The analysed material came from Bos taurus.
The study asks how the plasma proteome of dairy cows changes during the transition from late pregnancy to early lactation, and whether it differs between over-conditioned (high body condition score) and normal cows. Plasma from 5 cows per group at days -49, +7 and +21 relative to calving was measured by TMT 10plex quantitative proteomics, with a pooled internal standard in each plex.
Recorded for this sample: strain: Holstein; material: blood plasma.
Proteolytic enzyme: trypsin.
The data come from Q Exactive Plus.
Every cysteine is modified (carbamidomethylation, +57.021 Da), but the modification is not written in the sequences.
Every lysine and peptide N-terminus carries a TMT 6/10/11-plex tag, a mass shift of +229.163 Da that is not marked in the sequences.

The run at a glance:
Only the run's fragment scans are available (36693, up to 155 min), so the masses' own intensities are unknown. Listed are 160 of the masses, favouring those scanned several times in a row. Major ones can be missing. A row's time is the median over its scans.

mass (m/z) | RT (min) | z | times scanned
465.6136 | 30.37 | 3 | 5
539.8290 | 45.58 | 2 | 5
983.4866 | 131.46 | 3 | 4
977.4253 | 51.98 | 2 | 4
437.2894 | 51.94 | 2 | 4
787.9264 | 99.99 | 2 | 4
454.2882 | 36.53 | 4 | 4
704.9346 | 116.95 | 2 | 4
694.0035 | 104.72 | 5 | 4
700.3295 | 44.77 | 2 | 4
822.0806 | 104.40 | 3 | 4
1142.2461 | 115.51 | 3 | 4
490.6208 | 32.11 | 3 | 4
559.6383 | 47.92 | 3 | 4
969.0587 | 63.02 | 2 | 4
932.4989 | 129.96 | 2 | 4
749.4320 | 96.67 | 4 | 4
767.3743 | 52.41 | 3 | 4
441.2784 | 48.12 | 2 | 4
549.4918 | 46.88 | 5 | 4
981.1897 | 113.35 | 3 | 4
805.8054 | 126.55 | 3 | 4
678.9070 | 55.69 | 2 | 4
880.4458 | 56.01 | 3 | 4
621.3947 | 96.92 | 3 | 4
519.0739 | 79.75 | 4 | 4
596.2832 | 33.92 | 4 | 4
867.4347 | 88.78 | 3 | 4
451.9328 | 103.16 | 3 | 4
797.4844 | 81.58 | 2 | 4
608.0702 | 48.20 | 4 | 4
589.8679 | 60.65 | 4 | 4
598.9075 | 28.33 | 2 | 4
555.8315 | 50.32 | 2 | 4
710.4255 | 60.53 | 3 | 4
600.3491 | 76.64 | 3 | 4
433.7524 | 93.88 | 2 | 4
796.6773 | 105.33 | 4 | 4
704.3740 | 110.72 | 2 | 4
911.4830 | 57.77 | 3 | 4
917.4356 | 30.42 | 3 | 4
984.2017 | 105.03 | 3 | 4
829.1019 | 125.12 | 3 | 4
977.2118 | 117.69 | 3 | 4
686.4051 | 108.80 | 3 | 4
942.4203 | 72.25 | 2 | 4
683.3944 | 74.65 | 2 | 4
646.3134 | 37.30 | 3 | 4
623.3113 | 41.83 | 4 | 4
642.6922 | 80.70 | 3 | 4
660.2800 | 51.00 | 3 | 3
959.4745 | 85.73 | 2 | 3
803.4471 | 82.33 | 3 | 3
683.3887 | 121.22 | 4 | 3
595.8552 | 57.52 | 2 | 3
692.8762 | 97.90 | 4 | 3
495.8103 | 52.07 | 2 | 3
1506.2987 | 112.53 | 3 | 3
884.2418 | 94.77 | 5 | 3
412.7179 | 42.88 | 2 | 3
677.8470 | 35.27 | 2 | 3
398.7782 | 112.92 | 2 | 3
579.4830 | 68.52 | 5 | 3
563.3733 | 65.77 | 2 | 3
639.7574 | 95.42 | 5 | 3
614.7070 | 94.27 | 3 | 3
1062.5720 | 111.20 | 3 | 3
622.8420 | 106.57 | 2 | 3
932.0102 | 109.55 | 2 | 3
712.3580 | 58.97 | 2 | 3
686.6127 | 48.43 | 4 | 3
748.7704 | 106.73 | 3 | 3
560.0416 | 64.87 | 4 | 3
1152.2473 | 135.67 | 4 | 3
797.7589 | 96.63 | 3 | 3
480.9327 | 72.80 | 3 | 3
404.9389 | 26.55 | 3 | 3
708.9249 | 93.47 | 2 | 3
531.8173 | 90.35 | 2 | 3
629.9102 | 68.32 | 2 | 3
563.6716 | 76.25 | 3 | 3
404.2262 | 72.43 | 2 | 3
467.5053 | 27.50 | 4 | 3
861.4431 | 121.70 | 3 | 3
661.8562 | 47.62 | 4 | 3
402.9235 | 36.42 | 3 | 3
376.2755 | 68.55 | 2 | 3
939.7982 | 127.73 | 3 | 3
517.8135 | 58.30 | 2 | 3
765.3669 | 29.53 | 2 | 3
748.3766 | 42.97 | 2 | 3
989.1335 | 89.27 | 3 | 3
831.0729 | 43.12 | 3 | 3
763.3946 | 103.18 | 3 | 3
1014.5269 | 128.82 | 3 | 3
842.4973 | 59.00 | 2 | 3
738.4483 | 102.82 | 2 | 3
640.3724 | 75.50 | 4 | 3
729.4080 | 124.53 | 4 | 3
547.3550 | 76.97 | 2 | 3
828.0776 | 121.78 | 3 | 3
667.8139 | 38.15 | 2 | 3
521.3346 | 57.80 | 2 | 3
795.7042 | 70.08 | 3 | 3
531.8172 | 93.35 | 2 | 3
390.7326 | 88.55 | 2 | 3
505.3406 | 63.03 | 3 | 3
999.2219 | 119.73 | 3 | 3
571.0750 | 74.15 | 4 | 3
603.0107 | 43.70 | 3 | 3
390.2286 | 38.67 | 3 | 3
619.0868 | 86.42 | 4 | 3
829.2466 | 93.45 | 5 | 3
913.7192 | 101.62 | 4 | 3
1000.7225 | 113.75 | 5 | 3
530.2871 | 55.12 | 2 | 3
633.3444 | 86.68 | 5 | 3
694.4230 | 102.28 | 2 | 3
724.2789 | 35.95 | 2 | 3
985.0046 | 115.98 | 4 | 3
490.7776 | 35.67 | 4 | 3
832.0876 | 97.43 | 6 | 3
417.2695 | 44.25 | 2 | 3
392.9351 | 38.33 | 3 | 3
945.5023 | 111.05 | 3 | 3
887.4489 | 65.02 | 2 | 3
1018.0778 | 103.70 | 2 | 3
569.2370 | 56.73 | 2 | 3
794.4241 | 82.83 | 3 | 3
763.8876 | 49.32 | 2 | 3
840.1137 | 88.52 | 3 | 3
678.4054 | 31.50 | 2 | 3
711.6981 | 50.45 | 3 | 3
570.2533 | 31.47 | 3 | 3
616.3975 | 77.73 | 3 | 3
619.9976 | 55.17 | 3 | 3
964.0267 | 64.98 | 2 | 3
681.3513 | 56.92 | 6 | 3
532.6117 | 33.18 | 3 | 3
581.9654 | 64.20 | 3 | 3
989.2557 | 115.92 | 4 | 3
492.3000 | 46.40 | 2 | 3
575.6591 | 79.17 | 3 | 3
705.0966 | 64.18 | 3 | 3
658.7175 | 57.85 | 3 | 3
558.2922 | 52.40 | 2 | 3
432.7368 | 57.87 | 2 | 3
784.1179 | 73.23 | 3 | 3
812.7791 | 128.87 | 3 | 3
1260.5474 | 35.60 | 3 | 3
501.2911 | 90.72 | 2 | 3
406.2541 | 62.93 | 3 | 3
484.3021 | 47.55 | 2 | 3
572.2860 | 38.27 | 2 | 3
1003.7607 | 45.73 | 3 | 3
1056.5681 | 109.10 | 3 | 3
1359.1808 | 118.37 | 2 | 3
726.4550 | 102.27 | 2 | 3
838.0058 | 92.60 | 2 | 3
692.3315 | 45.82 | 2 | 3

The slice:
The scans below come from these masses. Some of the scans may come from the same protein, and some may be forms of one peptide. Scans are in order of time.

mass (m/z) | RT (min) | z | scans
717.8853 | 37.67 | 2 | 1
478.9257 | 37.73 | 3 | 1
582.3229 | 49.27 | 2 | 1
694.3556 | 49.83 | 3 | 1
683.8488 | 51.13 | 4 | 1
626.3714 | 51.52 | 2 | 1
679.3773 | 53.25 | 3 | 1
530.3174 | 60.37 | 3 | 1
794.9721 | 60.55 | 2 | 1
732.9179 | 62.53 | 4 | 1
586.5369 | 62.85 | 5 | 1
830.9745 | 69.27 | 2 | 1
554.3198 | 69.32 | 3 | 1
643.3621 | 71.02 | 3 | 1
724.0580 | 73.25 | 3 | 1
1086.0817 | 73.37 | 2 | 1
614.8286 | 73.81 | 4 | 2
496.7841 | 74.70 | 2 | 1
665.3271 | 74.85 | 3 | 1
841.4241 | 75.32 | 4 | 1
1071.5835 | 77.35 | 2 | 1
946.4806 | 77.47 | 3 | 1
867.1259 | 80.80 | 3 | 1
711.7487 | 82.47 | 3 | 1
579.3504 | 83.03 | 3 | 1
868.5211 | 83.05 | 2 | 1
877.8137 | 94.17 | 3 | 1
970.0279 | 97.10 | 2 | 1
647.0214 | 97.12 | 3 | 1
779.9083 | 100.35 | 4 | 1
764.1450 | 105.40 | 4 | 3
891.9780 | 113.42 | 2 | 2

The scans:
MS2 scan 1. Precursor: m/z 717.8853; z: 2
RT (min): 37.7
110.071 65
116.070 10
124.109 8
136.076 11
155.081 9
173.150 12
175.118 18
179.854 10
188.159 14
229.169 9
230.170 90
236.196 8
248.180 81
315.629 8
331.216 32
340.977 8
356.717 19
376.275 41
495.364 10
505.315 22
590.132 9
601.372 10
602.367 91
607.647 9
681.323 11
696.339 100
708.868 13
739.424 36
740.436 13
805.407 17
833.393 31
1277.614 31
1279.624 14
Match: TYSDHPEK
Chance of being right: 99%
Also possible: n/a
Ion assignments:
110.071 65 = imm(H)
116.070 10 = ?
124.109 8 = ?
136.076 11 = imm(Y)
155.081 9 = ?
173.150 12 = ?
175.118 18 = ?
179.854 10 = ?
188.159 14 = ?
229.169 9 = ?
230.170 90 = whole tag
236.196 8 = ?
248.180 81 = ?
315.629 8 = ?
331.216 32 = b1
340.977 8 = ?
356.717 19 = ?
376.275 41 = y1
495.364 10 = ?
505.315 22 = y2
590.132 9 = ?
601.372 10 = ?
602.367 91 = y3
607.647 9 = ?
681.323 11 = ?
696.339 100 = b4
708.868 13 = ?
739.424 36 = y4
740.436 13 = ?
805.407 17 = ?
833.393 31 = b5
1277.614 31 = ?
1279.624 14 = ?

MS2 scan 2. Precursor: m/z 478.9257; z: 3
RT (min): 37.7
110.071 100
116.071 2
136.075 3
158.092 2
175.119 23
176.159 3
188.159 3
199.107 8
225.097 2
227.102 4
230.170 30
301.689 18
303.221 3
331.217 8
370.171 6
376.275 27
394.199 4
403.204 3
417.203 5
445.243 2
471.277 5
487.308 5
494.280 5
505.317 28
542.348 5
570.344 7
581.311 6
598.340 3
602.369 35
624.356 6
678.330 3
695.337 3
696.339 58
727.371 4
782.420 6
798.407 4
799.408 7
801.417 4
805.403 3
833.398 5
The same neutral mass as scan 1, at another charge and at about the same time. Shared peaks include that scan's b1, b4, b5, y1, y2 and y3.
Match: TYSDHPEK
Chance of being right: 99%
Also possible: n/a
Ion assignments:
110.071 100 = imm(H)
116.071 2 = ?
136.075 3 = imm(Y)
158.092 2 = ?
175.119 23 = ?
176.159 3 = ?
188.159 3 = ?
199.107 8 = PE-CO internal
225.097 2 = ?
227.102 4 = PE internal
230.170 30 = whole tag
301.689 18 = y3++
303.221 3 = a1
331.217 8 = b1
370.171 6 = ?
376.275 27 = y1
394.199 4 = ?
403.204 3 = ?
417.203 5 = b5++
445.243 2 = ?
471.277 5 = ?
487.308 5 = y2-H2O
494.280 5 = b2
505.317 28 = y2
542.348 5 = ?
570.344 7 = ?
581.311 6 = b3
598.340 3 = ?
602.369 35 = y3
624.356 6 = ?
678.330 3 = b4-H2O
695.337 3 = ?
696.339 58 = b4
727.371 4 = ?
782.420 6 = ?
798.407 4 = ?
799.408 7 = ?
801.417 4 = ?
805.403 3 = a5
833.398 5 = b5

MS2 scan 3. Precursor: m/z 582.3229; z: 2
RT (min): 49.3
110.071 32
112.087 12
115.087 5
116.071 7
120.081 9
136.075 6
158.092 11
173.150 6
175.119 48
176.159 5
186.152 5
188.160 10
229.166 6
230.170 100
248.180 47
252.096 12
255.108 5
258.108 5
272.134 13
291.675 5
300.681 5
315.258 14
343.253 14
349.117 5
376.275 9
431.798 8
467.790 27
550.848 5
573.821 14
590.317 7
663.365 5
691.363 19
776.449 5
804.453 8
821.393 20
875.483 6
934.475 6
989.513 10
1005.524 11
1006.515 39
Match: ISCTIANR
Chance of being right: 99%
Also possible: n/a
Ion assignments:
110.071 32 = ?
112.087 12 = imm(R-NH3)
115.087 5 = ?
116.071 7 = ?
120.081 9 = ?
136.075 6 = ?
158.092 11 = y1-NH3
173.150 6 = ?
175.119 48 = y1
176.159 5 = ?
186.152 5 = ?
188.160 10 = ?
229.166 6 = ?
230.170 100 = whole tag
248.180 47 = ?
252.096 12 = ?
255.108 5 = ?
258.108 5 = ?
272.134 13 = y2-NH3
291.675 5 = ?
300.681 5 = ?
315.258 14 = a1
343.253 14 = b1
349.117 5 = SCT internal
376.275 9 = ?
431.798 8 = ?
467.790 27 = ?
550.848 5 = ?
573.821 14 = ?
590.317 7 = b3
663.365 5 = a4
691.363 19 = b4
776.449 5 = a5
804.453 8 = b5
821.393 20 = y7
875.483 6 = b6
934.475 6 = ?
989.513 10 = ?
1005.524 11 = ?
1006.515 39 = ?

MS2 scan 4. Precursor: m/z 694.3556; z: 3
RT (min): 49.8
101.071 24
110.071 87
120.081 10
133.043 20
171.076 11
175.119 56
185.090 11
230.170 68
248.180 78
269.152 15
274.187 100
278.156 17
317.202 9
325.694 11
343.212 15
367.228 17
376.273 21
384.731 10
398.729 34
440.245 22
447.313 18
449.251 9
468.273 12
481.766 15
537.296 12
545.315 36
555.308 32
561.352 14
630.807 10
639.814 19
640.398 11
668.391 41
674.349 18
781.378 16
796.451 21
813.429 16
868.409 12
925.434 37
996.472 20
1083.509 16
Match: HTSLQTTSAGSGSFTDVR
Chance of being right: 99%
Also possible: n/a
Ion assignments:
101.071 24 = imm(Q)
110.071 87 = imm(H)
120.081 10 = imm(F)
133.043 20 = ?
171.076 11 = ?
175.119 56 = y1
185.090 11 = ?
230.170 68 = whole tag
248.180 78 = ?
269.152 15 = b3-H2O++
274.187 100 = y2
278.156 17 = b3++
317.202 9 = ?
325.694 11 = b4-H2O++
343.212 15 = ?
367.228 17 = b1
376.273 21 = ?
384.731 10 = ?
398.729 34 = b5++
440.245 22 = b6-H2O++
447.313 18 = ?
449.251 9 = b6++
468.273 12 = b2
481.766 15 = ?
537.296 12 = b3-H2O
545.315 36 = ?
555.308 32 = b3
561.352 14 = ?
630.807 10 = ?
639.814 19 = ?
640.398 11 = a4
668.391 41 = b4
674.349 18 = ?
781.378 16 = y7
796.451 21 = b5
813.429 16 = ?
868.409 12 = y8
925.434 37 = y9
996.472 20 = y10
1083.509 16 = y11

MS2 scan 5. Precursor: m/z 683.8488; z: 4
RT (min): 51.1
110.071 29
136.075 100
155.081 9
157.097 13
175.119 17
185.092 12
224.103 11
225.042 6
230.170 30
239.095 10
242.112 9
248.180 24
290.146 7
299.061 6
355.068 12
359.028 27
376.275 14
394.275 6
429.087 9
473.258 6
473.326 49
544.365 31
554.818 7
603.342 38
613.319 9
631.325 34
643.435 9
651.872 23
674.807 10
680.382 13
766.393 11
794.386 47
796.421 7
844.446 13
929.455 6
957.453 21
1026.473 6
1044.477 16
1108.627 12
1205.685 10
Match: NEGTYYSPSGSGPPPSGSHVAPK as its M+1 isotope
Chance of being right: 99%
Also possible: n/a
Ion assignments:
110.071 29 = imm(H)
136.075 100 = imm(Y)
155.081 9 = GP internal
157.097 13 = SP-CO internal
175.119 17 = ?
185.092 12 = SP internal
224.103 11 = PSG-H2O internal
225.042 6 = ?
230.170 30 = whole tag
239.095 10 = ?
242.112 9 = PSG internal
248.180 24 = ?
290.146 7 = ?
299.061 6 = ?
355.068 12 = ?
359.028 27 = ?
376.275 14 = y1
394.275 6 = ?
429.087 9 = ?
473.258 6 = b2
473.326 49 = y2
544.365 31 = y3
554.818 7 = y9++
603.342 38 = y10++
613.319 9 = b4-H2O
631.325 34 = b4
643.435 9 = y4
651.872 23 = y11++
674.807 10 = ?
680.382 13 = y12++
766.393 11 = a5
794.386 47 = b5
796.421 7 = ?
844.446 13 = y16++
929.455 6 = a6
957.453 21 = b6
1026.473 6 = b7-H2O
1044.477 16 = b7
1108.627 12 = y9
1205.685 10 = y10

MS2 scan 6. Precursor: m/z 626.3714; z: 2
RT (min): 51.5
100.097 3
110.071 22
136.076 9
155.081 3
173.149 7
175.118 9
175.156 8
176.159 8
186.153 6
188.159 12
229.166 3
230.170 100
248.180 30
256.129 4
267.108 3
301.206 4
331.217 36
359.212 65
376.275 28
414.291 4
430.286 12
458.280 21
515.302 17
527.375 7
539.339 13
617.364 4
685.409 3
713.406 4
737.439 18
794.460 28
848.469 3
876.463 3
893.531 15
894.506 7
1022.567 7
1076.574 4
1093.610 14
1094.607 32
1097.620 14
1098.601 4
Match: EVGPTYK
Chance of being right: 99%
Also possible: n/a
Ion assignments:
100.097 3 = ?
110.071 22 = ?
136.076 9 = imm(Y)
155.081 3 = GP internal
173.149 7 = ?
175.118 9 = ?
175.156 8 = ?
176.159 8 = ?
186.153 6 = ?
188.159 12 = ?
229.166 3 = ?
230.170 100 = whole tag
248.180 30 = ?
256.129 4 = GPT internal
267.108 3 = ?
301.206 4 = ?
331.217 36 = a1
359.212 65 = b1
376.275 28 = y1
414.291 4 = ?
430.286 12 = a2
458.280 21 = b2
515.302 17 = b3
527.375 7 = ?
539.339 13 = y2
617.364 4 = parent-H2O++
685.409 3 = a5
713.406 4 = b5
737.439 18 = y4
794.460 28 = y5
848.469 3 = a6
876.463 3 = b6
893.531 15 = y6
894.506 7 = ?
1022.567 7 = ?
1076.574 4 = ?
1093.610 14 = ?
1094.607 32 = ?
1097.620 14 = ?
1098.601 4 = ?

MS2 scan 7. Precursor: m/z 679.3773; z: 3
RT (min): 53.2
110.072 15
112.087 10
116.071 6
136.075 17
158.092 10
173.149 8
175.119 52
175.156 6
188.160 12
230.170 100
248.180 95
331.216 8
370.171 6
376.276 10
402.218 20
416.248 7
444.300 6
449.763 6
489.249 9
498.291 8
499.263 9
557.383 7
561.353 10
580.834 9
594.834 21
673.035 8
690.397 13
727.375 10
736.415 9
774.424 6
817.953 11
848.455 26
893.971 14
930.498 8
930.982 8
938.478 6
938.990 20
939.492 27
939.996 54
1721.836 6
Match: GDSPASSKPVSINYR
Chance of being right: 90%
Also possible: n/a
Ion assignments:
110.072 15 = ?
112.087 10 = imm(R-NH3)
116.071 6 = ?
136.075 17 = imm(Y)
158.092 10 = y1-NH3
173.149 8 = ?
175.119 52 = y1
175.156 6 = ?
188.160 12 = ?
230.170 100 = whole tag
248.180 95 = ?
331.216 8 = ?
370.171 6 = ?
376.276 10 = ?
402.218 20 = b2
416.248 7 = ?
444.300 6 = ?
449.763 6 = ?
489.249 9 = b3
498.291 8 = ?
499.263 9 = ?
557.383 7 = ?
561.353 10 = ?
580.834 9 = ?
594.834 21 = b8++
673.035 8 = ?
690.397 13 = y10++
727.375 10 = ?
736.415 9 = b11++
774.424 6 = ?
817.953 11 = y13++
848.455 26 = y7
893.971 14 = ?
930.498 8 = ?
930.982 8 = ?
938.478 6 = ?
938.990 20 = ?
939.492 27 = ?
939.996 54 = ?
1721.836 6 = ?

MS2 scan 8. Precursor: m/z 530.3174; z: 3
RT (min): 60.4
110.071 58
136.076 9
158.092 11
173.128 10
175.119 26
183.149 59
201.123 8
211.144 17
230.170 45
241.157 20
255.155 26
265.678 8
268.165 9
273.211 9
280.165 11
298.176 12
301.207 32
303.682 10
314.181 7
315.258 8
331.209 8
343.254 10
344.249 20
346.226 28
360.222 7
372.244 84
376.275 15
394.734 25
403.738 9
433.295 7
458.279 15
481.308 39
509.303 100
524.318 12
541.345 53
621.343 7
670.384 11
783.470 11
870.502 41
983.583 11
Match: AAHPLSIEPIGVR
Chance of being right: 99%
Also possible: n/a
Ion assignments:
110.071 58 = imm(H)
136.076 9 = ?
158.092 11 = y1-NH3
173.128 10 = LS-CO internal
175.119 26 = y1
183.149 59 = PL-CO internal
201.123 8 = LS internal
211.144 17 = PL internal
230.170 45 = whole tag
241.157 20 = ?
255.155 26 = b3++
265.678 8 = ?
268.165 9 = PIG internal
273.211 9 = a1
280.165 11 = PLS-H2O internal
298.176 12 = PLS internal
301.207 32 = b1
303.682 10 = b4++
314.181 7 = y3-NH3
315.258 8 = ?
331.209 8 = y3
343.254 10 = ?
344.249 20 = a2
346.226 28 = ?
360.222 7 = b5++
372.244 84 = b2
376.275 15 = ?
394.734 25 = b6-H2O++
403.738 9 = b6++
433.295 7 = ?
458.279 15 = ?
481.308 39 = a3
509.303 100 = b3
524.318 12 = ?
541.345 53 = y5
621.343 7 = ?
670.384 11 = y6
783.470 11 = y7
870.502 41 = y8
983.583 11 = y9

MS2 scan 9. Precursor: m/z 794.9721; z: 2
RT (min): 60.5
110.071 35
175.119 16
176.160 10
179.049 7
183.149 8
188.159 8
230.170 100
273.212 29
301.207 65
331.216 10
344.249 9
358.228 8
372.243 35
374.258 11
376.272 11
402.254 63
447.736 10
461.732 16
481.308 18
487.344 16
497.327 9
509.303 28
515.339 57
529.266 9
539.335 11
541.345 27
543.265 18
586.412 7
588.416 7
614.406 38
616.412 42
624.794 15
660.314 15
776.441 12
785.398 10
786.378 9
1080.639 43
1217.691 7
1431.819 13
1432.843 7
The same neutral mass as scan 8, in a different charge state and at about the same time. Recurring here: that scan's b1, b2, b3, y1 and y5.
Match: AAHPLSIEPIGVR
Chance of being right: 90%
Also possible: n/a
Ion assignments:
110.071 35 = imm(H)
175.119 16 = y1
176.160 10 = ?
179.049 7 = ?
183.149 8 = ?
188.159 8 = ?
230.170 100 = whole tag
273.212 29 = a1
301.207 65 = b1
331.216 10 = ?
344.249 9 = a2
358.228 8 = ?
372.243 35 = b2
374.258 11 = ?
376.272 11 = ?
402.254 63 = ?
447.736 10 = ?
461.732 16 = ?
481.308 18 = a3
487.344 16 = ?
497.327 9 = ?
509.303 28 = b3
515.339 57 = ?
529.266 9 = ?
539.335 11 = ?
541.345 27 = y5
543.265 18 = ?
586.412 7 = ?
588.416 7 = ?
614.406 38 = ?
616.412 42 = ?
624.794 15 = ?
660.314 15 = ?
776.441 12 = ?
785.398 10 = ?
786.378 9 = ?
1080.639 43 = y10
1217.691 7 = y11
1431.819 13 = ?
1432.843 7 = ?

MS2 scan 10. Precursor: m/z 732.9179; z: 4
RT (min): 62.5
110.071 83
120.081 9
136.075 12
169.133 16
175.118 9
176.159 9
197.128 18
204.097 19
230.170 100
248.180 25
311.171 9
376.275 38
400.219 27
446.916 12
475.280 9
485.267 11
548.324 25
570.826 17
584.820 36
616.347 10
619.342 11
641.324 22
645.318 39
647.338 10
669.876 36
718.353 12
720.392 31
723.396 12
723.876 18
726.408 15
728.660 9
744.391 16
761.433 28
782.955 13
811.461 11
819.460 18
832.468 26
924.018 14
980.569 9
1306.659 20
Match: KGEEEHLGILGPQLHANVGDK
Chance of being right: 99%
Also possible: n/a
Ion assignments:
110.071 83 = imm(H)
120.081 9 = ?
136.075 12 = ?
169.133 16 = ?
175.118 9 = ?
176.159 9 = ?
197.128 18 = ?
204.097 19 = ?
230.170 100 = whole tag
248.180 25 = ?
311.171 9 = ?
376.275 38 = y1
400.219 27 = ?
446.916 12 = b8+++
475.280 9 = ?
485.267 11 = y7++
548.324 25 = y3
570.826 17 = ?
584.820 36 = b6++
616.347 10 = b13+++
619.342 11 = ?
641.324 22 = ?
645.318 39 = ?
647.338 10 = ?
669.876 36 = b8++
718.353 12 = ?
720.392 31 = ?
723.396 12 = ?
723.876 18 = ?
726.408 15 = b9++
728.660 9 = parent-NH3++++
744.391 16 = ?
761.433 28 = y5
782.955 13 = b10++
811.461 11 = b11++
819.460 18 = ?
832.468 26 = y6
924.018 14 = b13++
980.569 9 = b14++
1306.659 20 = ?

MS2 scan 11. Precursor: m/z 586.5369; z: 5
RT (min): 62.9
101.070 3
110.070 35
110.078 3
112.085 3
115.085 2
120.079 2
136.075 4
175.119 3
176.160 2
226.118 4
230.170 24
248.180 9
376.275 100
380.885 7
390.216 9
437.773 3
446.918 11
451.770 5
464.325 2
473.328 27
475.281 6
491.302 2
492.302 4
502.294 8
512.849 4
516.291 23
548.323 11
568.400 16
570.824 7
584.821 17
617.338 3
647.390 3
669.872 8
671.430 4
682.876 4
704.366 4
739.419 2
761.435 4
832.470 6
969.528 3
The same neutral mass as scan 10, at another charge and at about the same time. Shared peaks include scan 10's b6++, b8++, b8+++, y1, y3, y5 and y6.
Match: KGEEEHLGILGPQLHANVGDK
Chance of being right: 99%
Also possible: n/a
Ion assignments:
101.070 3 = imm(Q)
110.070 35 = imm(H)
110.078 3 = ?
112.085 3 = ?
115.085 2 = ?
120.079 2 = ?
136.075 4 = ?
175.119 3 = ?
176.160 2 = ?
226.118 4 = PQ internal
230.170 24 = whole tag
248.180 9 = ?
376.275 100 = y1
380.885 7 = ?
390.216 9 = b6+++
437.773 3 = ?
446.918 11 = b8+++
451.770 5 = b4++
464.325 2 = ?
473.328 27 = ?
475.281 6 = ?
491.302 2 = y2
492.302 4 = ?
502.294 8 = ?
512.849 4 = ?
516.291 23 = b5++
548.323 11 = y3
568.400 16 = ?
570.824 7 = ?
584.821 17 = b6++
617.338 3 = ?
647.390 3 = y4
669.872 8 = b8++
671.430 4 = ?
682.876 4 = y11++
704.366 4 = ?
739.419 2 = y12++
761.435 4 = y5
832.470 6 = y6
969.528 3 = y7

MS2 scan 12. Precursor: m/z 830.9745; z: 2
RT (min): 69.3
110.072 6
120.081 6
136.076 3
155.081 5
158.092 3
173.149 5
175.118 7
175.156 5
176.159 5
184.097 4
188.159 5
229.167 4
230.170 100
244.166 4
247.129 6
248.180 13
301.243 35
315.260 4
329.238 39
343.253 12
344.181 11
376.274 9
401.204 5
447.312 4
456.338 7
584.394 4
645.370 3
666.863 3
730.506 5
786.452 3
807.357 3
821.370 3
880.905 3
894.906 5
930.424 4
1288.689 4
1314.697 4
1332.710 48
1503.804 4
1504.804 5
Match: VPGTSASATLTGLTR
Chance of being right: 60%
Also possible: something unlisted, probability 40%
Ion assignments:
110.072 6 = ?
120.081 6 = ?
136.076 3 = ?
155.081 5 = ?
158.092 3 = y1-NH3
173.149 5 = ?
175.118 7 = y1
175.156 5 = ?
176.159 5 = ?
184.097 4 = ?
188.159 5 = ?
229.167 4 = ?
230.170 100 = whole tag
244.166 4 = ?
247.129 6 = ?
248.180 13 = ?
301.243 35 = a1
315.260 4 = ?
329.238 39 = b1
343.253 12 = ?
344.181 11 = ?
376.274 9 = ?
401.204 5 = ?
447.312 4 = ?
456.338 7 = ?
584.394 4 = ?
645.370 3 = ?
666.863 3 = y14++
730.506 5 = ?
786.452 3 = ?
807.357 3 = ?
821.370 3 = ?
880.905 3 = ?
894.906 5 = ?
930.424 4 = ?
1288.689 4 = ?
1314.697 4 = y14-H2O
1332.710 48 = y14
1503.804 4 = ?
1504.804 5 = ?

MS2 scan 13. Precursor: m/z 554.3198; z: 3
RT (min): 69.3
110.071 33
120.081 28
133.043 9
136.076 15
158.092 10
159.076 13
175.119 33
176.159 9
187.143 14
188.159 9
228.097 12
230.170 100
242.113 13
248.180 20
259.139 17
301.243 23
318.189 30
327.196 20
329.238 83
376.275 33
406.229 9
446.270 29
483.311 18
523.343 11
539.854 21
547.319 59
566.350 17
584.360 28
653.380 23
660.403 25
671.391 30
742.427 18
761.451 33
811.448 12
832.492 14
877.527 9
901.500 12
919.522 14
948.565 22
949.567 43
Match: VPGTSASATLTGLTR
Chance of being right: 99%
Also possible: n/a
Ion assignments:
110.071 33 = ?
120.081 28 = ?
133.043 9 = ?
136.076 15 = ?
158.092 10 = y1-NH3
159.076 13 = GT internal
175.119 33 = y1
176.159 9 = ?
187.143 14 = ?
188.159 9 = ?
228.097 12 = ?
230.170 100 = whole tag
242.113 13 = ?
248.180 20 = ?
259.139 17 = y2-NH3
301.243 23 = a1
318.189 30 = ?
327.196 20 = ?
329.238 83 = b1
376.275 33 = ?
406.229 9 = ?
446.270 29 = y4
483.311 18 = b3
523.343 11 = ?
539.854 21 = ?
547.319 59 = y5
566.350 17 = b4-H2O
584.360 28 = b4
653.380 23 = b5-H2O
660.403 25 = y6
671.391 30 = b5
742.427 18 = b6
761.451 33 = y7
811.448 12 = b7-H2O
832.492 14 = y8
877.527 9 = ?
901.500 12 = ?
919.522 14 = y9
948.565 22 = ?
949.567 43 = ?

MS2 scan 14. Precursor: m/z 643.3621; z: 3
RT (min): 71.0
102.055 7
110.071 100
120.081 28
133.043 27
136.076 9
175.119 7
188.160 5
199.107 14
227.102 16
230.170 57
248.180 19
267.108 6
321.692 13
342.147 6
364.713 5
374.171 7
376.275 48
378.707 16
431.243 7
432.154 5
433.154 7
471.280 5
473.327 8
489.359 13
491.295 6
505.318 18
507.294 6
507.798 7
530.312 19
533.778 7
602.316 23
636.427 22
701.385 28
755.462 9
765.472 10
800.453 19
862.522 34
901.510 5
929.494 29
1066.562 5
Match: PGSMVVEHPEFLK
Chance of being right: 99%
Also possible: n/a
Ion assignments:
102.055 7 = imm(E)
110.071 100 = imm(H)
120.081 28 = imm(F)
133.043 27 = ?
136.076 9 = ?
175.119 7 = ?
188.160 5 = ?
199.107 14 = PE-CO internal
227.102 16 = PE internal
230.170 57 = whole tag
248.180 19 = ?
267.108 6 = EH internal
321.692 13 = ?
342.147 6 = ?
364.713 5 = ?
374.171 7 = PEF internal
376.275 48 = y1
378.707 16 = ?
431.243 7 = ?
432.154 5 = ?
433.154 7 = ?
471.280 5 = b3
473.327 8 = ?
489.359 13 = y2
491.295 6 = ?
505.318 18 = ?
507.294 6 = ?
507.798 7 = ?
530.312 19 = ?
533.778 7 = b8++
602.316 23 = b4
636.427 22 = y3
701.385 28 = b5
755.462 9 = ?
765.472 10 = y4
800.453 19 = b6
862.522 34 = y5
901.510 5 = ?
929.494 29 = b7
1066.562 5 = b8

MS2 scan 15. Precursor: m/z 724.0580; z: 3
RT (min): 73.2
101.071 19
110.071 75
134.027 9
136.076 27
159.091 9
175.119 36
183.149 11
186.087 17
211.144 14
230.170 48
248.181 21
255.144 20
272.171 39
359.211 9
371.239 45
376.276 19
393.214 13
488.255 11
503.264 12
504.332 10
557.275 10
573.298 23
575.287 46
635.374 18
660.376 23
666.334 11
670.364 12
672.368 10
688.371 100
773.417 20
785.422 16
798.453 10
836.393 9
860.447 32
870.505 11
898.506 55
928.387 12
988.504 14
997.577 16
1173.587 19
Match: EESLPLVGQQSTVSDVPR
Chance of being right: 99%
Also possible: n/a
Ion assignments:
101.071 19 = imm(Q)
110.071 75 = ?
134.027 9 = ?
136.076 27 = ?
159.091 9 = ?
175.119 36 = y1
183.149 11 = LP-CO internal
186.087 17 = GQ internal
211.144 14 = LP internal
230.170 48 = whole tag
248.181 21 = ?
255.144 20 = y2-NH3
272.171 39 = y2
359.211 9 = b1
371.239 45 = y3
376.276 19 = ?
393.214 13 = ?
488.255 11 = b2
503.264 12 = ?
504.332 10 = ?
557.275 10 = b3-H2O
573.298 23 = y5
575.287 46 = b3
635.374 18 = ?
660.376 23 = a4
666.334 11 = ?
670.364 12 = b4-H2O
672.368 10 = y6
688.371 100 = b4
773.417 20 = y7
785.422 16 = b5
798.453 10 = ?
836.393 9 = ?
860.447 32 = y8
870.505 11 = ?
898.506 55 = b6
928.387 12 = ?
988.504 14 = y9
997.577 16 = b7
1173.587 19 = y11

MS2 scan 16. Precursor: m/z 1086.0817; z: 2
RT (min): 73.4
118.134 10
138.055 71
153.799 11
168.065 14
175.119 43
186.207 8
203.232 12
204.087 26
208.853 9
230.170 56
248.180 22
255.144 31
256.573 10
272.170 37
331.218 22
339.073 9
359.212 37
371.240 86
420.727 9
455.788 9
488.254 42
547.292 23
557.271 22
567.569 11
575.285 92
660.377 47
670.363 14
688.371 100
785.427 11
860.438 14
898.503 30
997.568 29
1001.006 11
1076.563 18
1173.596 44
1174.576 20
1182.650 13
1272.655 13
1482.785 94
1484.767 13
Match: EESLPLVGQQSTVSDVPR as its M+1 isotope
Chance of being right: 99%
Also possible: n/a
Ion assignments:
118.134 10 = ?
138.055 71 = ?
153.799 11 = ?
168.065 14 = ?
175.119 43 = y1
186.207 8 = ?
203.232 12 = ?
204.087 26 = ?
208.853 9 = ?
230.170 56 = whole tag
248.180 22 = ?
255.144 31 = y2-NH3
256.573 10 = ?
272.170 37 = y2
331.218 22 = a1
339.073 9 = ?
359.212 37 = b1
371.240 86 = y3
420.727 9 = ?
455.788 9 = ?
488.254 42 = b2
547.292 23 = a3
557.271 22 = b3-H2O
567.569 11 = ?
575.285 92 = b3
660.377 47 = a4
670.363 14 = b4-H2O
688.371 100 = b4
785.427 11 = b5
860.438 14 = y8
898.503 30 = b6
997.568 29 = b7
1001.006 11 = ?
1076.563 18 = parent-H2O++
1173.596 44 = y11
1174.576 20 = ?
1182.650 13 = b9
1272.655 13 = y12
1482.785 94 = y14
1484.767 13 = ?

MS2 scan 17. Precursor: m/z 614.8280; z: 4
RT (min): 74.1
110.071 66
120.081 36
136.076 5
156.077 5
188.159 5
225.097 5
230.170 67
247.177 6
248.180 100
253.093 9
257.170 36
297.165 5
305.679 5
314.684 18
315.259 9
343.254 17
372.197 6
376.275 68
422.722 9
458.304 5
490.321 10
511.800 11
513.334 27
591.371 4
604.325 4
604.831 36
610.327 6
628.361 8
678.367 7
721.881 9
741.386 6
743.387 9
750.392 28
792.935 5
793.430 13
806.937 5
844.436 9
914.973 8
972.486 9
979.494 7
Match: none found

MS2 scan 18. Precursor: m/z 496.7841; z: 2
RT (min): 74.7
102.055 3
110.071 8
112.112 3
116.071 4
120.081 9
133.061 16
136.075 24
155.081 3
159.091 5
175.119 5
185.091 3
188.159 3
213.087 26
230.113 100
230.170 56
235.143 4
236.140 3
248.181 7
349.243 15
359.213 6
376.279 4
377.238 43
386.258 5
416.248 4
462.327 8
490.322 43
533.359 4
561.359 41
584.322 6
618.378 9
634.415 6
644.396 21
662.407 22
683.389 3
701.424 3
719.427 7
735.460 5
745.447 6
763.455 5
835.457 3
Match: FLATTPN
Chance of being right: 99%
Also possible: n/a
Ion assignments:
102.055 3 = ?
110.071 8 = ?
112.112 3 = ?
116.071 4 = ?
120.081 9 = imm(F)
133.061 16 = y1
136.075 24 = ?
155.081 3 = ?
159.091 5 = ?
175.119 5 = ?
185.091 3 = ?
188.159 3 = ?
213.087 26 = y2-NH3
230.113 100 = y2
230.170 56 = whole tag
235.143 4 = ?
236.140 3 = ?
248.181 7 = ?
349.243 15 = a1
359.213 6 = ?
376.279 4 = ?
377.238 43 = b1
386.258 5 = ?
416.248 4 = ?
462.327 8 = a2
490.322 43 = b2
533.359 4 = a3
561.359 41 = b3
584.322 6 = ?
618.378 9 = ?
634.415 6 = a4
644.396 21 = b4-H2O
662.407 22 = b4
683.389 3 = ?
701.424 3 = ?
719.427 7 = ?
735.460 5 = a5
745.447 6 = b5-H2O
763.455 5 = b5
835.457 3 = ?

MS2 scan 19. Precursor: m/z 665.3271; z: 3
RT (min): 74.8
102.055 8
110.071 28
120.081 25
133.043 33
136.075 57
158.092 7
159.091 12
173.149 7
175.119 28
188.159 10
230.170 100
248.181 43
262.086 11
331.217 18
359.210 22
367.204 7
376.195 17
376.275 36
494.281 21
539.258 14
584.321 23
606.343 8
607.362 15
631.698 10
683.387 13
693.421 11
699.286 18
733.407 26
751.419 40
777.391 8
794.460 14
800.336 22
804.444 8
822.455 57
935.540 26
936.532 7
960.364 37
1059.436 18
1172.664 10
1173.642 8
Match: TYLGSALVCTCYGGSR
Chance of being right: 99%
Also possible: n/a
Ion assignments:
102.055 8 = ?
110.071 28 = ?
120.081 25 = ?
133.043 33 = imm(C(cam))
136.075 57 = imm(Y)
158.092 7 = y1-NH3
159.091 12 = ?
173.149 7 = ?
175.119 28 = y1
188.159 10 = ?
230.170 100 = whole tag
248.181 43 = ?
262.086 11 = CT internal
331.217 18 = b1
359.210 22 = ?
367.204 7 = ?
376.195 17 = y4
376.275 36 = ?
494.281 21 = b2
539.258 14 = y5
584.321 23 = ?
606.343 8 = ?
607.362 15 = b3
631.698 10 = ?
683.387 13 = ?
693.421 11 = ?
699.286 18 = y6
733.407 26 = b5-H2O
751.419 40 = b5
777.391 8 = ?
794.460 14 = a6
800.336 22 = y7
804.444 8 = b6-H2O
822.455 57 = b6
935.540 26 = b7
936.532 7 = ?
960.364 37 = y8
1059.436 18 = y9
1172.664 10 = ?
1173.642 8 = ?

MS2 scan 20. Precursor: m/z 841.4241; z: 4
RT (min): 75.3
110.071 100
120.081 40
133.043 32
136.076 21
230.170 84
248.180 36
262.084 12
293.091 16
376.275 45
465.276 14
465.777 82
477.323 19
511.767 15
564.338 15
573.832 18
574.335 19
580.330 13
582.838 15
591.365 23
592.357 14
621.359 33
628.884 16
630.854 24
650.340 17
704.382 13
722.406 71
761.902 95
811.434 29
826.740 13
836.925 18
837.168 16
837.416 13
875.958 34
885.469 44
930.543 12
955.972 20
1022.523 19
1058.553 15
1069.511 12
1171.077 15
Match: MKPDTAGTFDVECLTTDHYTGGMK
Chance of being right: 99%
Also possible: n/a
Ion assignments:
110.071 100 = imm(H)
120.081 40 = imm(F)
133.043 32 = imm(C(cam))
136.076 21 = imm(Y)
230.170 84 = whole tag
248.180 36 = ?
262.084 12 = ?
293.091 16 = ?
376.275 45 = y1
465.276 14 = ?
465.777 82 = b4++
477.323 19 = ?
511.767 15 = y7++
564.338 15 = y3
573.832 18 = ?
574.335 19 = ?
580.330 13 = b7++
582.838 15 = ?
591.365 23 = ?
592.357 14 = ?
621.359 33 = y4
628.884 16 = ?
630.854 24 = b8++
650.340 17 = ?
704.382 13 = b9++
722.406 71 = y5
761.902 95 = b10++
811.434 29 = b11++
826.740 13 = b18+++
836.925 18 = parent-H2O++++
837.168 16 = parent-NH3++++
837.416 13 = parent-NH3++++ isotope
875.958 34 = b12++
885.469 44 = y6
930.543 12 = b4
955.972 20 = b13++
1022.523 19 = y7
1058.553 15 = ?
1069.511 12 = ?
1171.077 15 = b17++

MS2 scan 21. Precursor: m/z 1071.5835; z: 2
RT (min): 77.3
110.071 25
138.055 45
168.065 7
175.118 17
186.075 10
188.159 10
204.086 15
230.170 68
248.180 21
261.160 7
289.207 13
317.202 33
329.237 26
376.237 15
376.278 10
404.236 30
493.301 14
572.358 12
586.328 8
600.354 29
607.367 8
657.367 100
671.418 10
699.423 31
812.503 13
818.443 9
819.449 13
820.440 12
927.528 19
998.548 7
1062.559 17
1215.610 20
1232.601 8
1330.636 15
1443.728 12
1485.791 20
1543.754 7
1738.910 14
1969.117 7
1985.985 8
Match: SSPVVIDASTAIDAPSNLR
Chance of being right: 99%
Also possible: n/a
Ion assignments:
110.071 25 = ?
138.055 45 = ?
168.065 7 = ?
175.118 17 = y1
186.075 10 = ?
188.159 10 = ?
204.086 15 = ?
230.170 68 = whole tag
248.180 21 = ?
261.160 7 = ?
289.207 13 = a1
317.202 33 = b1
329.237 26 = ?
376.237 15 = a2
376.278 10 = ?
404.236 30 = b2
493.301 14 = ?
572.358 12 = a4
586.328 8 = y5
600.354 29 = b4
607.367 8 = ?
657.367 100 = y6
671.418 10 = ?
699.423 31 = b5
812.503 13 = b6
818.443 9 = ?
819.449 13 = ?
820.440 12 = ?
927.528 19 = b7
998.548 7 = b8
1062.559 17 = parent-H2O++
1215.610 20 = y12
1232.601 8 = ?
1330.636 15 = y13
1443.728 12 = y14
1485.791 20 = b13
1543.754 7 = ?
1738.910 14 = y17
1969.117 7 = ?
1985.985 8 = ?

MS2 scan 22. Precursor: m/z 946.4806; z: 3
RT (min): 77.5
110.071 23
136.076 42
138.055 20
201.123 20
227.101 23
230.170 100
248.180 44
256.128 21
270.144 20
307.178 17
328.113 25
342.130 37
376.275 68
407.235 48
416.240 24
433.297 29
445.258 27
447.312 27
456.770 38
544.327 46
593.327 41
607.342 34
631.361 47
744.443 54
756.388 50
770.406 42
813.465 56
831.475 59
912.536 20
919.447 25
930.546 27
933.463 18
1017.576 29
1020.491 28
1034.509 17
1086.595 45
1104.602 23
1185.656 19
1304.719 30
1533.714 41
Match: SQVSLSVSSVTPEDTASYYCAK
Chance of being right: 75%
Also possible: something unlisted, probability 25%
Ion assignments:
110.071 23 = ?
136.076 42 = imm(Y)
138.055 20 = ?
201.123 20 = SL internal
227.101 23 = PE internal
230.170 100 = whole tag
248.180 44 = ?
256.128 21 = ?
270.144 20 = ?
307.178 17 = ?
328.113 25 = ?
342.130 37 = PED internal
376.275 68 = y1
407.235 48 = ?
416.240 24 = ?
433.297 29 = ?
445.258 27 = b2
447.312 27 = y2
456.770 38 = ?
544.327 46 = b3
593.327 41 = ?
607.342 34 = y3
631.361 47 = b4
744.443 54 = b5
756.388 50 = ?
770.406 42 = y4
813.465 56 = b6-H2O
831.475 59 = b6
912.536 20 = b7-H2O
919.447 25 = ?
930.546 27 = b7
933.463 18 = y5
1017.576 29 = b8
1020.491 28 = y6
1034.509 17 = ?
1086.595 45 = b9-H2O
1104.602 23 = b9
1185.656 19 = b10-H2O
1304.719 30 = b11
1533.714 41 = y11

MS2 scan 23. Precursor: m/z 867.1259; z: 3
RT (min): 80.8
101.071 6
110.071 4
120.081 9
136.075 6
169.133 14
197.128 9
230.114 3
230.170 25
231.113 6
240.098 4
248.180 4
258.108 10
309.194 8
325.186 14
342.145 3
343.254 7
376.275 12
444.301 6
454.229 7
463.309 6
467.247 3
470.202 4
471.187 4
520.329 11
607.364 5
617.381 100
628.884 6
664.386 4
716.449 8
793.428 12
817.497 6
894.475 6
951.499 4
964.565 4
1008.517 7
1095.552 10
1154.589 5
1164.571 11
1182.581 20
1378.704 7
Match: ITYGETGGSSPVQEFTVPGSK
Chance of being right: 99%
Also possible: n/a
Ion assignments:
101.071 6 = imm(Q)
110.071 4 = ?
120.081 9 = imm(F)
136.075 6 = imm(Y)
169.133 14 = PV-CO internal
197.128 9 = PV internal
230.114 3 = QE-CO internal
230.170 25 = whole tag
231.113 6 = ?
240.098 4 = QE-H2O internal
248.180 4 = ?
258.108 10 = QE internal
309.194 8 = y4++
325.186 14 = PVQ internal
342.145 3 = ?
343.254 7 = b1
376.275 12 = y1
444.301 6 = b2
454.229 7 = PVQE internal
463.309 6 = y2
467.247 3 = ?
470.202 4 = ?
471.187 4 = ?
520.329 11 = y3
607.364 5 = b3
617.381 100 = y4
628.884 6 = ?
664.386 4 = b4
716.449 8 = y5
793.428 12 = b5
817.497 6 = y6
894.475 6 = b6
951.499 4 = b7
964.565 4 = y7
1008.517 7 = b8
1095.552 10 = b9
1154.589 5 = a10
1164.571 11 = b10-H2O
1182.581 20 = b10
1378.704 7 = b12

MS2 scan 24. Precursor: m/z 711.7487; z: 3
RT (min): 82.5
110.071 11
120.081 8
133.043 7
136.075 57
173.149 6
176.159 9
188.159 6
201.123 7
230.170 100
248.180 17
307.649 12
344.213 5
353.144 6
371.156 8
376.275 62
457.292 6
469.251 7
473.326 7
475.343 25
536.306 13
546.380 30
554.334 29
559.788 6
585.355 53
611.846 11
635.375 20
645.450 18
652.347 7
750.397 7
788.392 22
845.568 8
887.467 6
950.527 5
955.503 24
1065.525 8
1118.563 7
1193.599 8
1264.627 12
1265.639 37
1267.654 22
Match: NLQPGSEYAVSLVAVK
Chance of being right: 99%
Also possible: n/a
Ion assignments:
110.071 11 = ?
120.081 8 = ?
133.043 7 = ?
136.075 57 = imm(Y)
173.149 6 = ?
176.159 9 = ?
188.159 6 = ?
201.123 7 = SL internal
230.170 100 = whole tag
248.180 17 = ?
307.649 12 = ?
344.213 5 = b1
353.144 6 = ?
371.156 8 = PGSE internal
376.275 62 = y1
457.292 6 = b2
469.251 7 = ?
473.326 7 = ?
475.343 25 = y2
536.306 13 = ?
546.380 30 = y3
554.334 29 = ?
559.788 6 = ?
585.355 53 = b3
611.846 11 = ?
635.375 20 = ?
645.450 18 = y4
652.347 7 = ?
750.397 7 = ?
788.392 22 = ?
845.568 8 = y6
887.467 6 = ?
950.527 5 = ?
955.503 24 = b7
1065.525 8 = ?
1118.563 7 = b8
1193.599 8 = ?
1264.627 12 = ?
1265.639 37 = ?
1267.654 22 = ?

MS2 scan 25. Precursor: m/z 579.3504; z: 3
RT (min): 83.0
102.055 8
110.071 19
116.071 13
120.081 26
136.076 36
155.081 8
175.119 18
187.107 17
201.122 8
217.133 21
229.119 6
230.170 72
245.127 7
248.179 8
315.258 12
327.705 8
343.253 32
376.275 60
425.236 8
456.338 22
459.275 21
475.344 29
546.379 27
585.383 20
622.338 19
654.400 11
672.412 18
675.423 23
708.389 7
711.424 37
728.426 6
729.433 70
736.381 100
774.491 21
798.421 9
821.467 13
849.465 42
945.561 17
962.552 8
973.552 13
Match: GATYNIIVEAVK
Chance of being right: 99%
Also possible: n/a
Ion assignments:
102.055 8 = imm(E)
110.071 19 = ?
116.071 13 = ?
120.081 26 = ?
136.076 36 = imm(Y)
155.081 8 = ?
175.119 18 = ?
187.107 17 = ?
201.122 8 = VE-CO internal
217.133 21 = ?
229.119 6 = VE internal
230.170 72 = whole tag
245.127 7 = ?
248.179 8 = ?
315.258 12 = ?
327.705 8 = ?
343.253 32 = ?
376.275 60 = y1
425.236 8 = ?
456.338 22 = ?
459.275 21 = b3
475.344 29 = y2
546.379 27 = y3
585.383 20 = ?
622.338 19 = b4
654.400 11 = ?
672.412 18 = ?
675.423 23 = y4
708.389 7 = a5
711.424 37 = ?
728.426 6 = ?
729.433 70 = ?
736.381 100 = b5
774.491 21 = y5
798.421 9 = ?
821.467 13 = a6
849.465 42 = b6
945.561 17 = ?
962.552 8 = b7
973.552 13 = ?

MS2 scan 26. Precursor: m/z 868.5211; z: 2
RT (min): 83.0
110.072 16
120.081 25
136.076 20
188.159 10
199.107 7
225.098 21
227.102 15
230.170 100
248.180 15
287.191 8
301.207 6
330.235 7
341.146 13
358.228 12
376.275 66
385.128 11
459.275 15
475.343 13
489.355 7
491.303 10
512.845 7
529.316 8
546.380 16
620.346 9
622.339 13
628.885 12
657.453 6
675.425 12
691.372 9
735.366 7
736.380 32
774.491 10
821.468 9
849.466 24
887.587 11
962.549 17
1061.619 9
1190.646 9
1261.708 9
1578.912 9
Same neutral mass as scan 25, in a different charge state and at about the same time. The peaks in common include scan 25's b5, b6, b7, y1, y2, y3, y4 and y5.
Match: GATYNIIVEAVK
Chance of being right: 99%
Also possible: n/a
Ion assignments:
110.072 16 = ?
120.081 25 = ?
136.076 20 = imm(Y)
188.159 10 = ?
199.107 7 = ?
225.098 21 = ?
227.102 15 = ?
230.170 100 = whole tag
248.180 15 = ?
287.191 8 = b1
301.207 6 = ?
330.235 7 = a2
341.146 13 = ?
358.228 12 = b2
376.275 66 = y1
385.128 11 = ?
459.275 15 = b3
475.343 13 = y2
489.355 7 = ?
491.303 10 = ?
512.845 7 = ?
529.316 8 = ?
546.380 16 = y3
620.346 9 = ?
622.339 13 = b4
628.885 12 = ?
657.453 6 = ?
675.425 12 = y4
691.372 9 = ?
735.366 7 = ?
736.380 32 = b5
774.491 10 = y5
821.468 9 = a6
849.466 24 = b6
887.587 11 = ?
962.549 17 = b7
1061.619 9 = b8
1190.646 9 = ?
1261.708 9 = b10
1578.912 9 = ?

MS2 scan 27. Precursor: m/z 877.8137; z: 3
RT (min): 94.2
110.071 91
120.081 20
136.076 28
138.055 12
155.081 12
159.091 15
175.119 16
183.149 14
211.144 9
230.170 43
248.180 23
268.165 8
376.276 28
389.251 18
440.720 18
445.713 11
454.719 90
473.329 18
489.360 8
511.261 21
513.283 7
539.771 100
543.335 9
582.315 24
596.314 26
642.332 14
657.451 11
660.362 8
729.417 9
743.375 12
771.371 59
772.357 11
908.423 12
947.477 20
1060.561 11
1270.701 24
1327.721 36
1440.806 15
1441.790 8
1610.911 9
Match: not identified

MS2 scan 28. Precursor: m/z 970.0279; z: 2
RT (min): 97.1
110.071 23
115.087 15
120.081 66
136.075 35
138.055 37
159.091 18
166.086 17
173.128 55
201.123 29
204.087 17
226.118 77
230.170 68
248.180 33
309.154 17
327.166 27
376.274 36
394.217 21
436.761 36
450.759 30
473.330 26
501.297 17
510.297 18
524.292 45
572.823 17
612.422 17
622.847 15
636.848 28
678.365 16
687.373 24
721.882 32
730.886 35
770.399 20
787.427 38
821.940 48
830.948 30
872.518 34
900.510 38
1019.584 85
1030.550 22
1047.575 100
Match: RDTANLFPQTSLSLF
Chance of being right: 99%
Also possible: n/a
Ion assignments:
110.071 23 = ?
115.087 15 = ?
120.081 66 = imm(F)
136.075 35 = ?
138.055 37 = ?
159.091 18 = ?
166.086 17 = y1
173.128 55 = SL-CO internal
201.123 29 = SL internal
204.087 17 = ?
226.118 77 = PQ internal
230.170 68 = whole tag
248.180 33 = ?
309.154 17 = PQT-H2O internal
327.166 27 = PQT internal
376.274 36 = ?
394.217 21 = ?
436.761 36 = ?
450.759 30 = ?
473.330 26 = ?
501.297 17 = b2
510.297 18 = ?
524.292 45 = b7++
572.823 17 = b8++
612.422 17 = ?
622.847 15 = ?
636.848 28 = b9++
678.365 16 = b10-H2O++
687.373 24 = b10++
721.882 32 = b11-H2O++
730.886 35 = b11++
770.399 20 = b5-NH3
787.427 38 = b5
821.940 48 = b13-H2O++
830.948 30 = b13++
872.518 34 = a6
900.510 38 = b6
1019.584 85 = a7
1030.550 22 = b7-NH3
1047.575 100 = b7

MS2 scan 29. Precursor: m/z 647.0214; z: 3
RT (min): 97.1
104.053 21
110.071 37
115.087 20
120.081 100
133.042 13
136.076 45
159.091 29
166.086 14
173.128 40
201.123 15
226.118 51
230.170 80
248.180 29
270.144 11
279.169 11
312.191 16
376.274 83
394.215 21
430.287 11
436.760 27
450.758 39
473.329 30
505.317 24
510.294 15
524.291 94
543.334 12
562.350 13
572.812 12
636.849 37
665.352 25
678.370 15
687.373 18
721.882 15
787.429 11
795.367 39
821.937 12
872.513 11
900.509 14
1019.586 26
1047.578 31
The same neutral mass as scan 28, at another charge and at about the same time. Recurring here: scan 28's b5, b6, b7, b7++, b8++, b9++, b10++ and y1.
Match: RDTANLFPQTSLSLF
Chance of being right: 99%
Also possible: n/a
Ion assignments:
104.053 21 = ?
110.071 37 = ?
115.087 20 = ?
120.081 100 = imm(F)
133.042 13 = ?
136.076 45 = ?
159.091 29 = ?
166.086 14 = y1
173.128 40 = ?
201.123 15 = ?
226.118 51 = ?
230.170 80 = whole tag
248.180 29 = ?
270.144 11 = ?
279.169 11 = y2
312.191 16 = ?
376.274 83 = ?
394.215 21 = b5++
430.287 11 = ?
436.760 27 = ?
450.758 39 = b6++
473.329 30 = ?
505.317 24 = ?
510.294 15 = ?
524.291 94 = b7++
543.334 12 = ?
562.350 13 = ?
572.812 12 = b8++
636.849 37 = b9++
665.352 25 = ?
678.370 15 = b10-H2O++
687.373 18 = b10++
721.882 15 = b11-H2O++
787.429 11 = b5
795.367 39 = ?
821.937 12 = b13-H2O++
872.513 11 = a6
900.509 14 = b6
1019.586 26 = a7
1047.578 31 = b7

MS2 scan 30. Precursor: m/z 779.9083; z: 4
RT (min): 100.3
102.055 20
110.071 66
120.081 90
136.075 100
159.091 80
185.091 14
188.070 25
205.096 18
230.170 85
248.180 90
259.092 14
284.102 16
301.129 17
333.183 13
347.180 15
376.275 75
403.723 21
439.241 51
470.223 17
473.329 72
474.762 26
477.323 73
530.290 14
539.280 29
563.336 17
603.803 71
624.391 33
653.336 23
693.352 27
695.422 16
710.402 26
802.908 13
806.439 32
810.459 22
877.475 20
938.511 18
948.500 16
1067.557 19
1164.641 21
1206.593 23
Match: HYYIAAEEVIWNYAPSGIDAFTK
Chance of being right: 99%
Also possible: n/a
Ion assignments:
102.055 20 = imm(E)
110.071 66 = imm(H)
120.081 90 = imm(F)
136.075 100 = imm(Y)
159.091 80 = imm(W)
185.091 14 = PS internal
188.070 25 = ?
205.096 18 = ?
230.170 85 = whole tag
248.180 90 = ?
259.092 14 = EE internal
284.102 16 = ?
301.129 17 = WN internal
333.183 13 = ?
347.180 15 = b3++
376.275 75 = y1
403.723 21 = b4++
439.241 51 = b5++
470.223 17 = PSGID internal
473.329 72 = ?
474.762 26 = b6++
477.323 73 = y2
530.290 14 = b2
539.280 29 = b7++
563.336 17 = ?
603.803 71 = b8++
624.391 33 = y3
653.336 23 = b9++
693.352 27 = b3
695.422 16 = y4
710.402 26 = ?
802.908 13 = b11++
806.439 32 = b4
810.459 22 = y5
877.475 20 = b5
938.511 18 = ?
948.500 16 = ?
1067.557 19 = ?
1164.641 21 = y9
1206.593 23 = b8

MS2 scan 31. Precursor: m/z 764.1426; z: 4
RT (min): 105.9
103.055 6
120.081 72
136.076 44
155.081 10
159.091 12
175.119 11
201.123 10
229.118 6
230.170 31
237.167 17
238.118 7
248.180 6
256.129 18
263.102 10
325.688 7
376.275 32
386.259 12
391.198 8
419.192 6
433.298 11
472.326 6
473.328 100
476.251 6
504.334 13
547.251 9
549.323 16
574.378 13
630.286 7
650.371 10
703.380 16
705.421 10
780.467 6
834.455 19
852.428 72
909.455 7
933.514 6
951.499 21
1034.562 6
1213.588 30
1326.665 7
Match: GVYTSDVFDLFPGTYQTVEMTPK
Chance of being right: 99%
Also possible: n/a
Ion assignments:
103.055 6 = ?
120.081 72 = imm(F)
136.076 44 = imm(Y)
155.081 10 = PG internal
159.091 12 = ?
175.119 11 = ?
201.123 10 = TV internal
229.118 6 = DL internal
230.170 31 = whole tag
237.167 17 = y2++
238.118 7 = PGT-H2O internal
248.180 6 = ?
256.129 18 = PGT internal
263.102 10 = FD internal
325.688 7 = ?
376.275 32 = y1
386.259 12 = b2
391.198 8 = ?
419.192 6 = PGTY internal
433.298 11 = ?
472.326 6 = ?
473.328 100 = y2
476.251 6 = ?
504.334 13 = ?
547.251 9 = PGTYQ internal
549.323 16 = b3
574.378 13 = y3
630.286 7 = ?
650.371 10 = b4
703.380 16 = ?
705.421 10 = y4
780.467 6 = ?
834.455 19 = y5
852.428 72 = b6
909.455 7 = ?
933.514 6 = y6
951.499 21 = b7
1034.562 6 = y7
1213.588 30 = b9
1326.665 7 = b10

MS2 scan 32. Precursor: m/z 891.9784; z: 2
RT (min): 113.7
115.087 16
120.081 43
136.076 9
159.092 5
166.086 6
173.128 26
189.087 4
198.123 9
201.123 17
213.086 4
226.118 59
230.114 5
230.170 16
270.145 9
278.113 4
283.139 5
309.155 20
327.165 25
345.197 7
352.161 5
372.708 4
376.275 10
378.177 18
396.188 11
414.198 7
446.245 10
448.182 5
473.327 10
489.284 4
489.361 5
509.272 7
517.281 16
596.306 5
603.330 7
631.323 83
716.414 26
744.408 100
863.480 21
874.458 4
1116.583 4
Compared with scan 28, this peptide measures about 156.10 Da lighter. Recurring here: scan 28's y1. Shifted by that mass: scan 28's b2 to 345.20 (b1 here), b5 to 631.32 (b4 here), b6 to 744.41 (b5 here).
Match: DTANLFPQTSLSLF
Chance of being right: 99%
Also possible: n/a
Ion assignments:
115.087 16 = ?
120.081 43 = imm(F)
136.076 9 = ?
159.092 5 = ?
166.086 6 = y1
173.128 26 = SL-CO internal
189.087 4 = TS internal
198.123 9 = PQ-CO internal
201.123 17 = SL internal
213.086 4 = ?
226.118 59 = PQ internal
230.114 5 = QT internal
230.170 16 = whole tag
270.145 9 = ?
278.113 4 = ?
283.139 5 = ?
309.155 20 = PQT-H2O internal
327.165 25 = PQT internal
345.197 7 = b1
352.161 5 = ?
372.708 4 = ?
376.275 10 = ?
378.177 18 = ?
396.188 11 = ?
414.198 7 = PQTS internal
446.245 10 = b2
448.182 5 = ?
473.327 10 = ?
489.284 4 = a3
489.361 5 = ?
509.272 7 = ?
517.281 16 = b3
596.306 5 = ?
603.330 7 = a4
631.323 83 = b4
716.414 26 = a5
744.408 100 = b5
863.480 21 = ?
874.458 4 = b6-NH3
1116.583 4 = b8

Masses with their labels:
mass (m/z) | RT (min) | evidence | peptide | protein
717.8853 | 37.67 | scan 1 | TYSDHPEK | ferroxidase (A0A3Q1NJB1)
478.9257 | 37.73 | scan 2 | TYSDHPEK | ferroxidase (A0A3Q1NJB1)
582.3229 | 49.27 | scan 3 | ISCTIANR | FN1
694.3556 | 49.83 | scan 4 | HTSLQTTSAGSGSFTDVR | FN1
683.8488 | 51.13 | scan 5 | NEGTYYSPSGSGPPPSGSHVAPK as its M+1 isotope | ferroxidase (A0A3Q1NJB1)
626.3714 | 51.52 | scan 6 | EVGPTYK | ferroxidase (A0A3Q1NJB1)
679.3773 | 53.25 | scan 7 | GDSPASSKPVSINYR | FN1
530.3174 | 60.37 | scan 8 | AAHPLSIEPIGVR | ferroxidase (A0A3Q1NJB1)
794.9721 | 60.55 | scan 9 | AAHPLSIEPIGVR | ferroxidase (A0A3Q1NJB1)
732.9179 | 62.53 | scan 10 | KGEEEHLGILGPQLHANVGDK | ferroxidase (A0A3Q1NJB1)
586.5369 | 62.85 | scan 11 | KGEEEHLGILGPQLHANVGDK | ferroxidase (A0A3Q1NJB1)
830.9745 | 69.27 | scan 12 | VPGTSASATLTGLTR (uncertain) | FN1, if the peptide is right
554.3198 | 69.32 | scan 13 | VPGTSASATLTGLTR | FN1
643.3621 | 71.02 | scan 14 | PGSMVVEHPEFLK | GSN
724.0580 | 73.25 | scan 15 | EESLPLVGQQSTVSDVPR | FN1
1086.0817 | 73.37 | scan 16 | EESLPLVGQQSTVSDVPR as its M+1 isotope | FN1
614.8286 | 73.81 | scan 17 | no label | -
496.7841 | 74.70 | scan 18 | FLATTPN | FN1
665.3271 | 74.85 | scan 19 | TYLGSALVCTCYGGSR | FN1
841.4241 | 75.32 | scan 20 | MKPDTAGTFDVECLTTDHYTGGMK | ferroxidase (A0A3Q1NJB1)
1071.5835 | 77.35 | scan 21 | SSPVVIDASTAIDAPSNLR | FN1
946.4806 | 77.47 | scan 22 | SQVSLSVSSVTPEDTASYYCAK (uncertain) | -
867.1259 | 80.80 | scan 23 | ITYGETGGSSPVQEFTVPGSK | FN1
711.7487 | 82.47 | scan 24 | NLQPGSEYAVSLVAVK | FN1
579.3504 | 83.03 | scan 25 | GATYNIIVEAVK | FN1
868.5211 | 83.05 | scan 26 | GATYNIIVEAVK | FN1
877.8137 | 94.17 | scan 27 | no label | -
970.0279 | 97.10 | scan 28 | RDTANLFPQTSLSLF | ferroxidase (A0A3Q1NJB1)
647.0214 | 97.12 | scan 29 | RDTANLFPQTSLSLF | ferroxidase (A0A3Q1NJB1)
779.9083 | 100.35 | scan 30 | HYYIAAEEVIWNYAPSGIDAFTK | ferroxidase (A0A3Q1NJB1)
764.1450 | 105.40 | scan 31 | GVYTSDVFDLFPGTYQTVEMTPK | ferroxidase (A0A3Q1NJB1)
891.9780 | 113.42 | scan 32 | DTANLFPQTSLSLF | ferroxidase (A0A3Q1NJB1)

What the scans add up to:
- Scans 1, 2, 5, 6, 8, 9, 10, 11, 20, 28, 29, 30, 31 and 32: 10 peptides of ferroxidase (CP, A0A3Q1NJB1). These scans cover residues 372-394, 468-480, 485-507, 519-525, 667-705, 794-814, 932-939 and 1004-1026 of its 1060 residues.
- Scans 3, 4, 7, 13, 15, 16, 18, 19, 21, 23, 24, 25 and 26: 11 peptides of Fibronectin (FN1, P07589). These scans cover residues 69-84, 134-141, 274-291, 1056-1071, 1527-1544, 1572-1592, 1617-1631, 1984-2009 and 2242-2268 of its 2478 residues. Scan 12 may belong here too.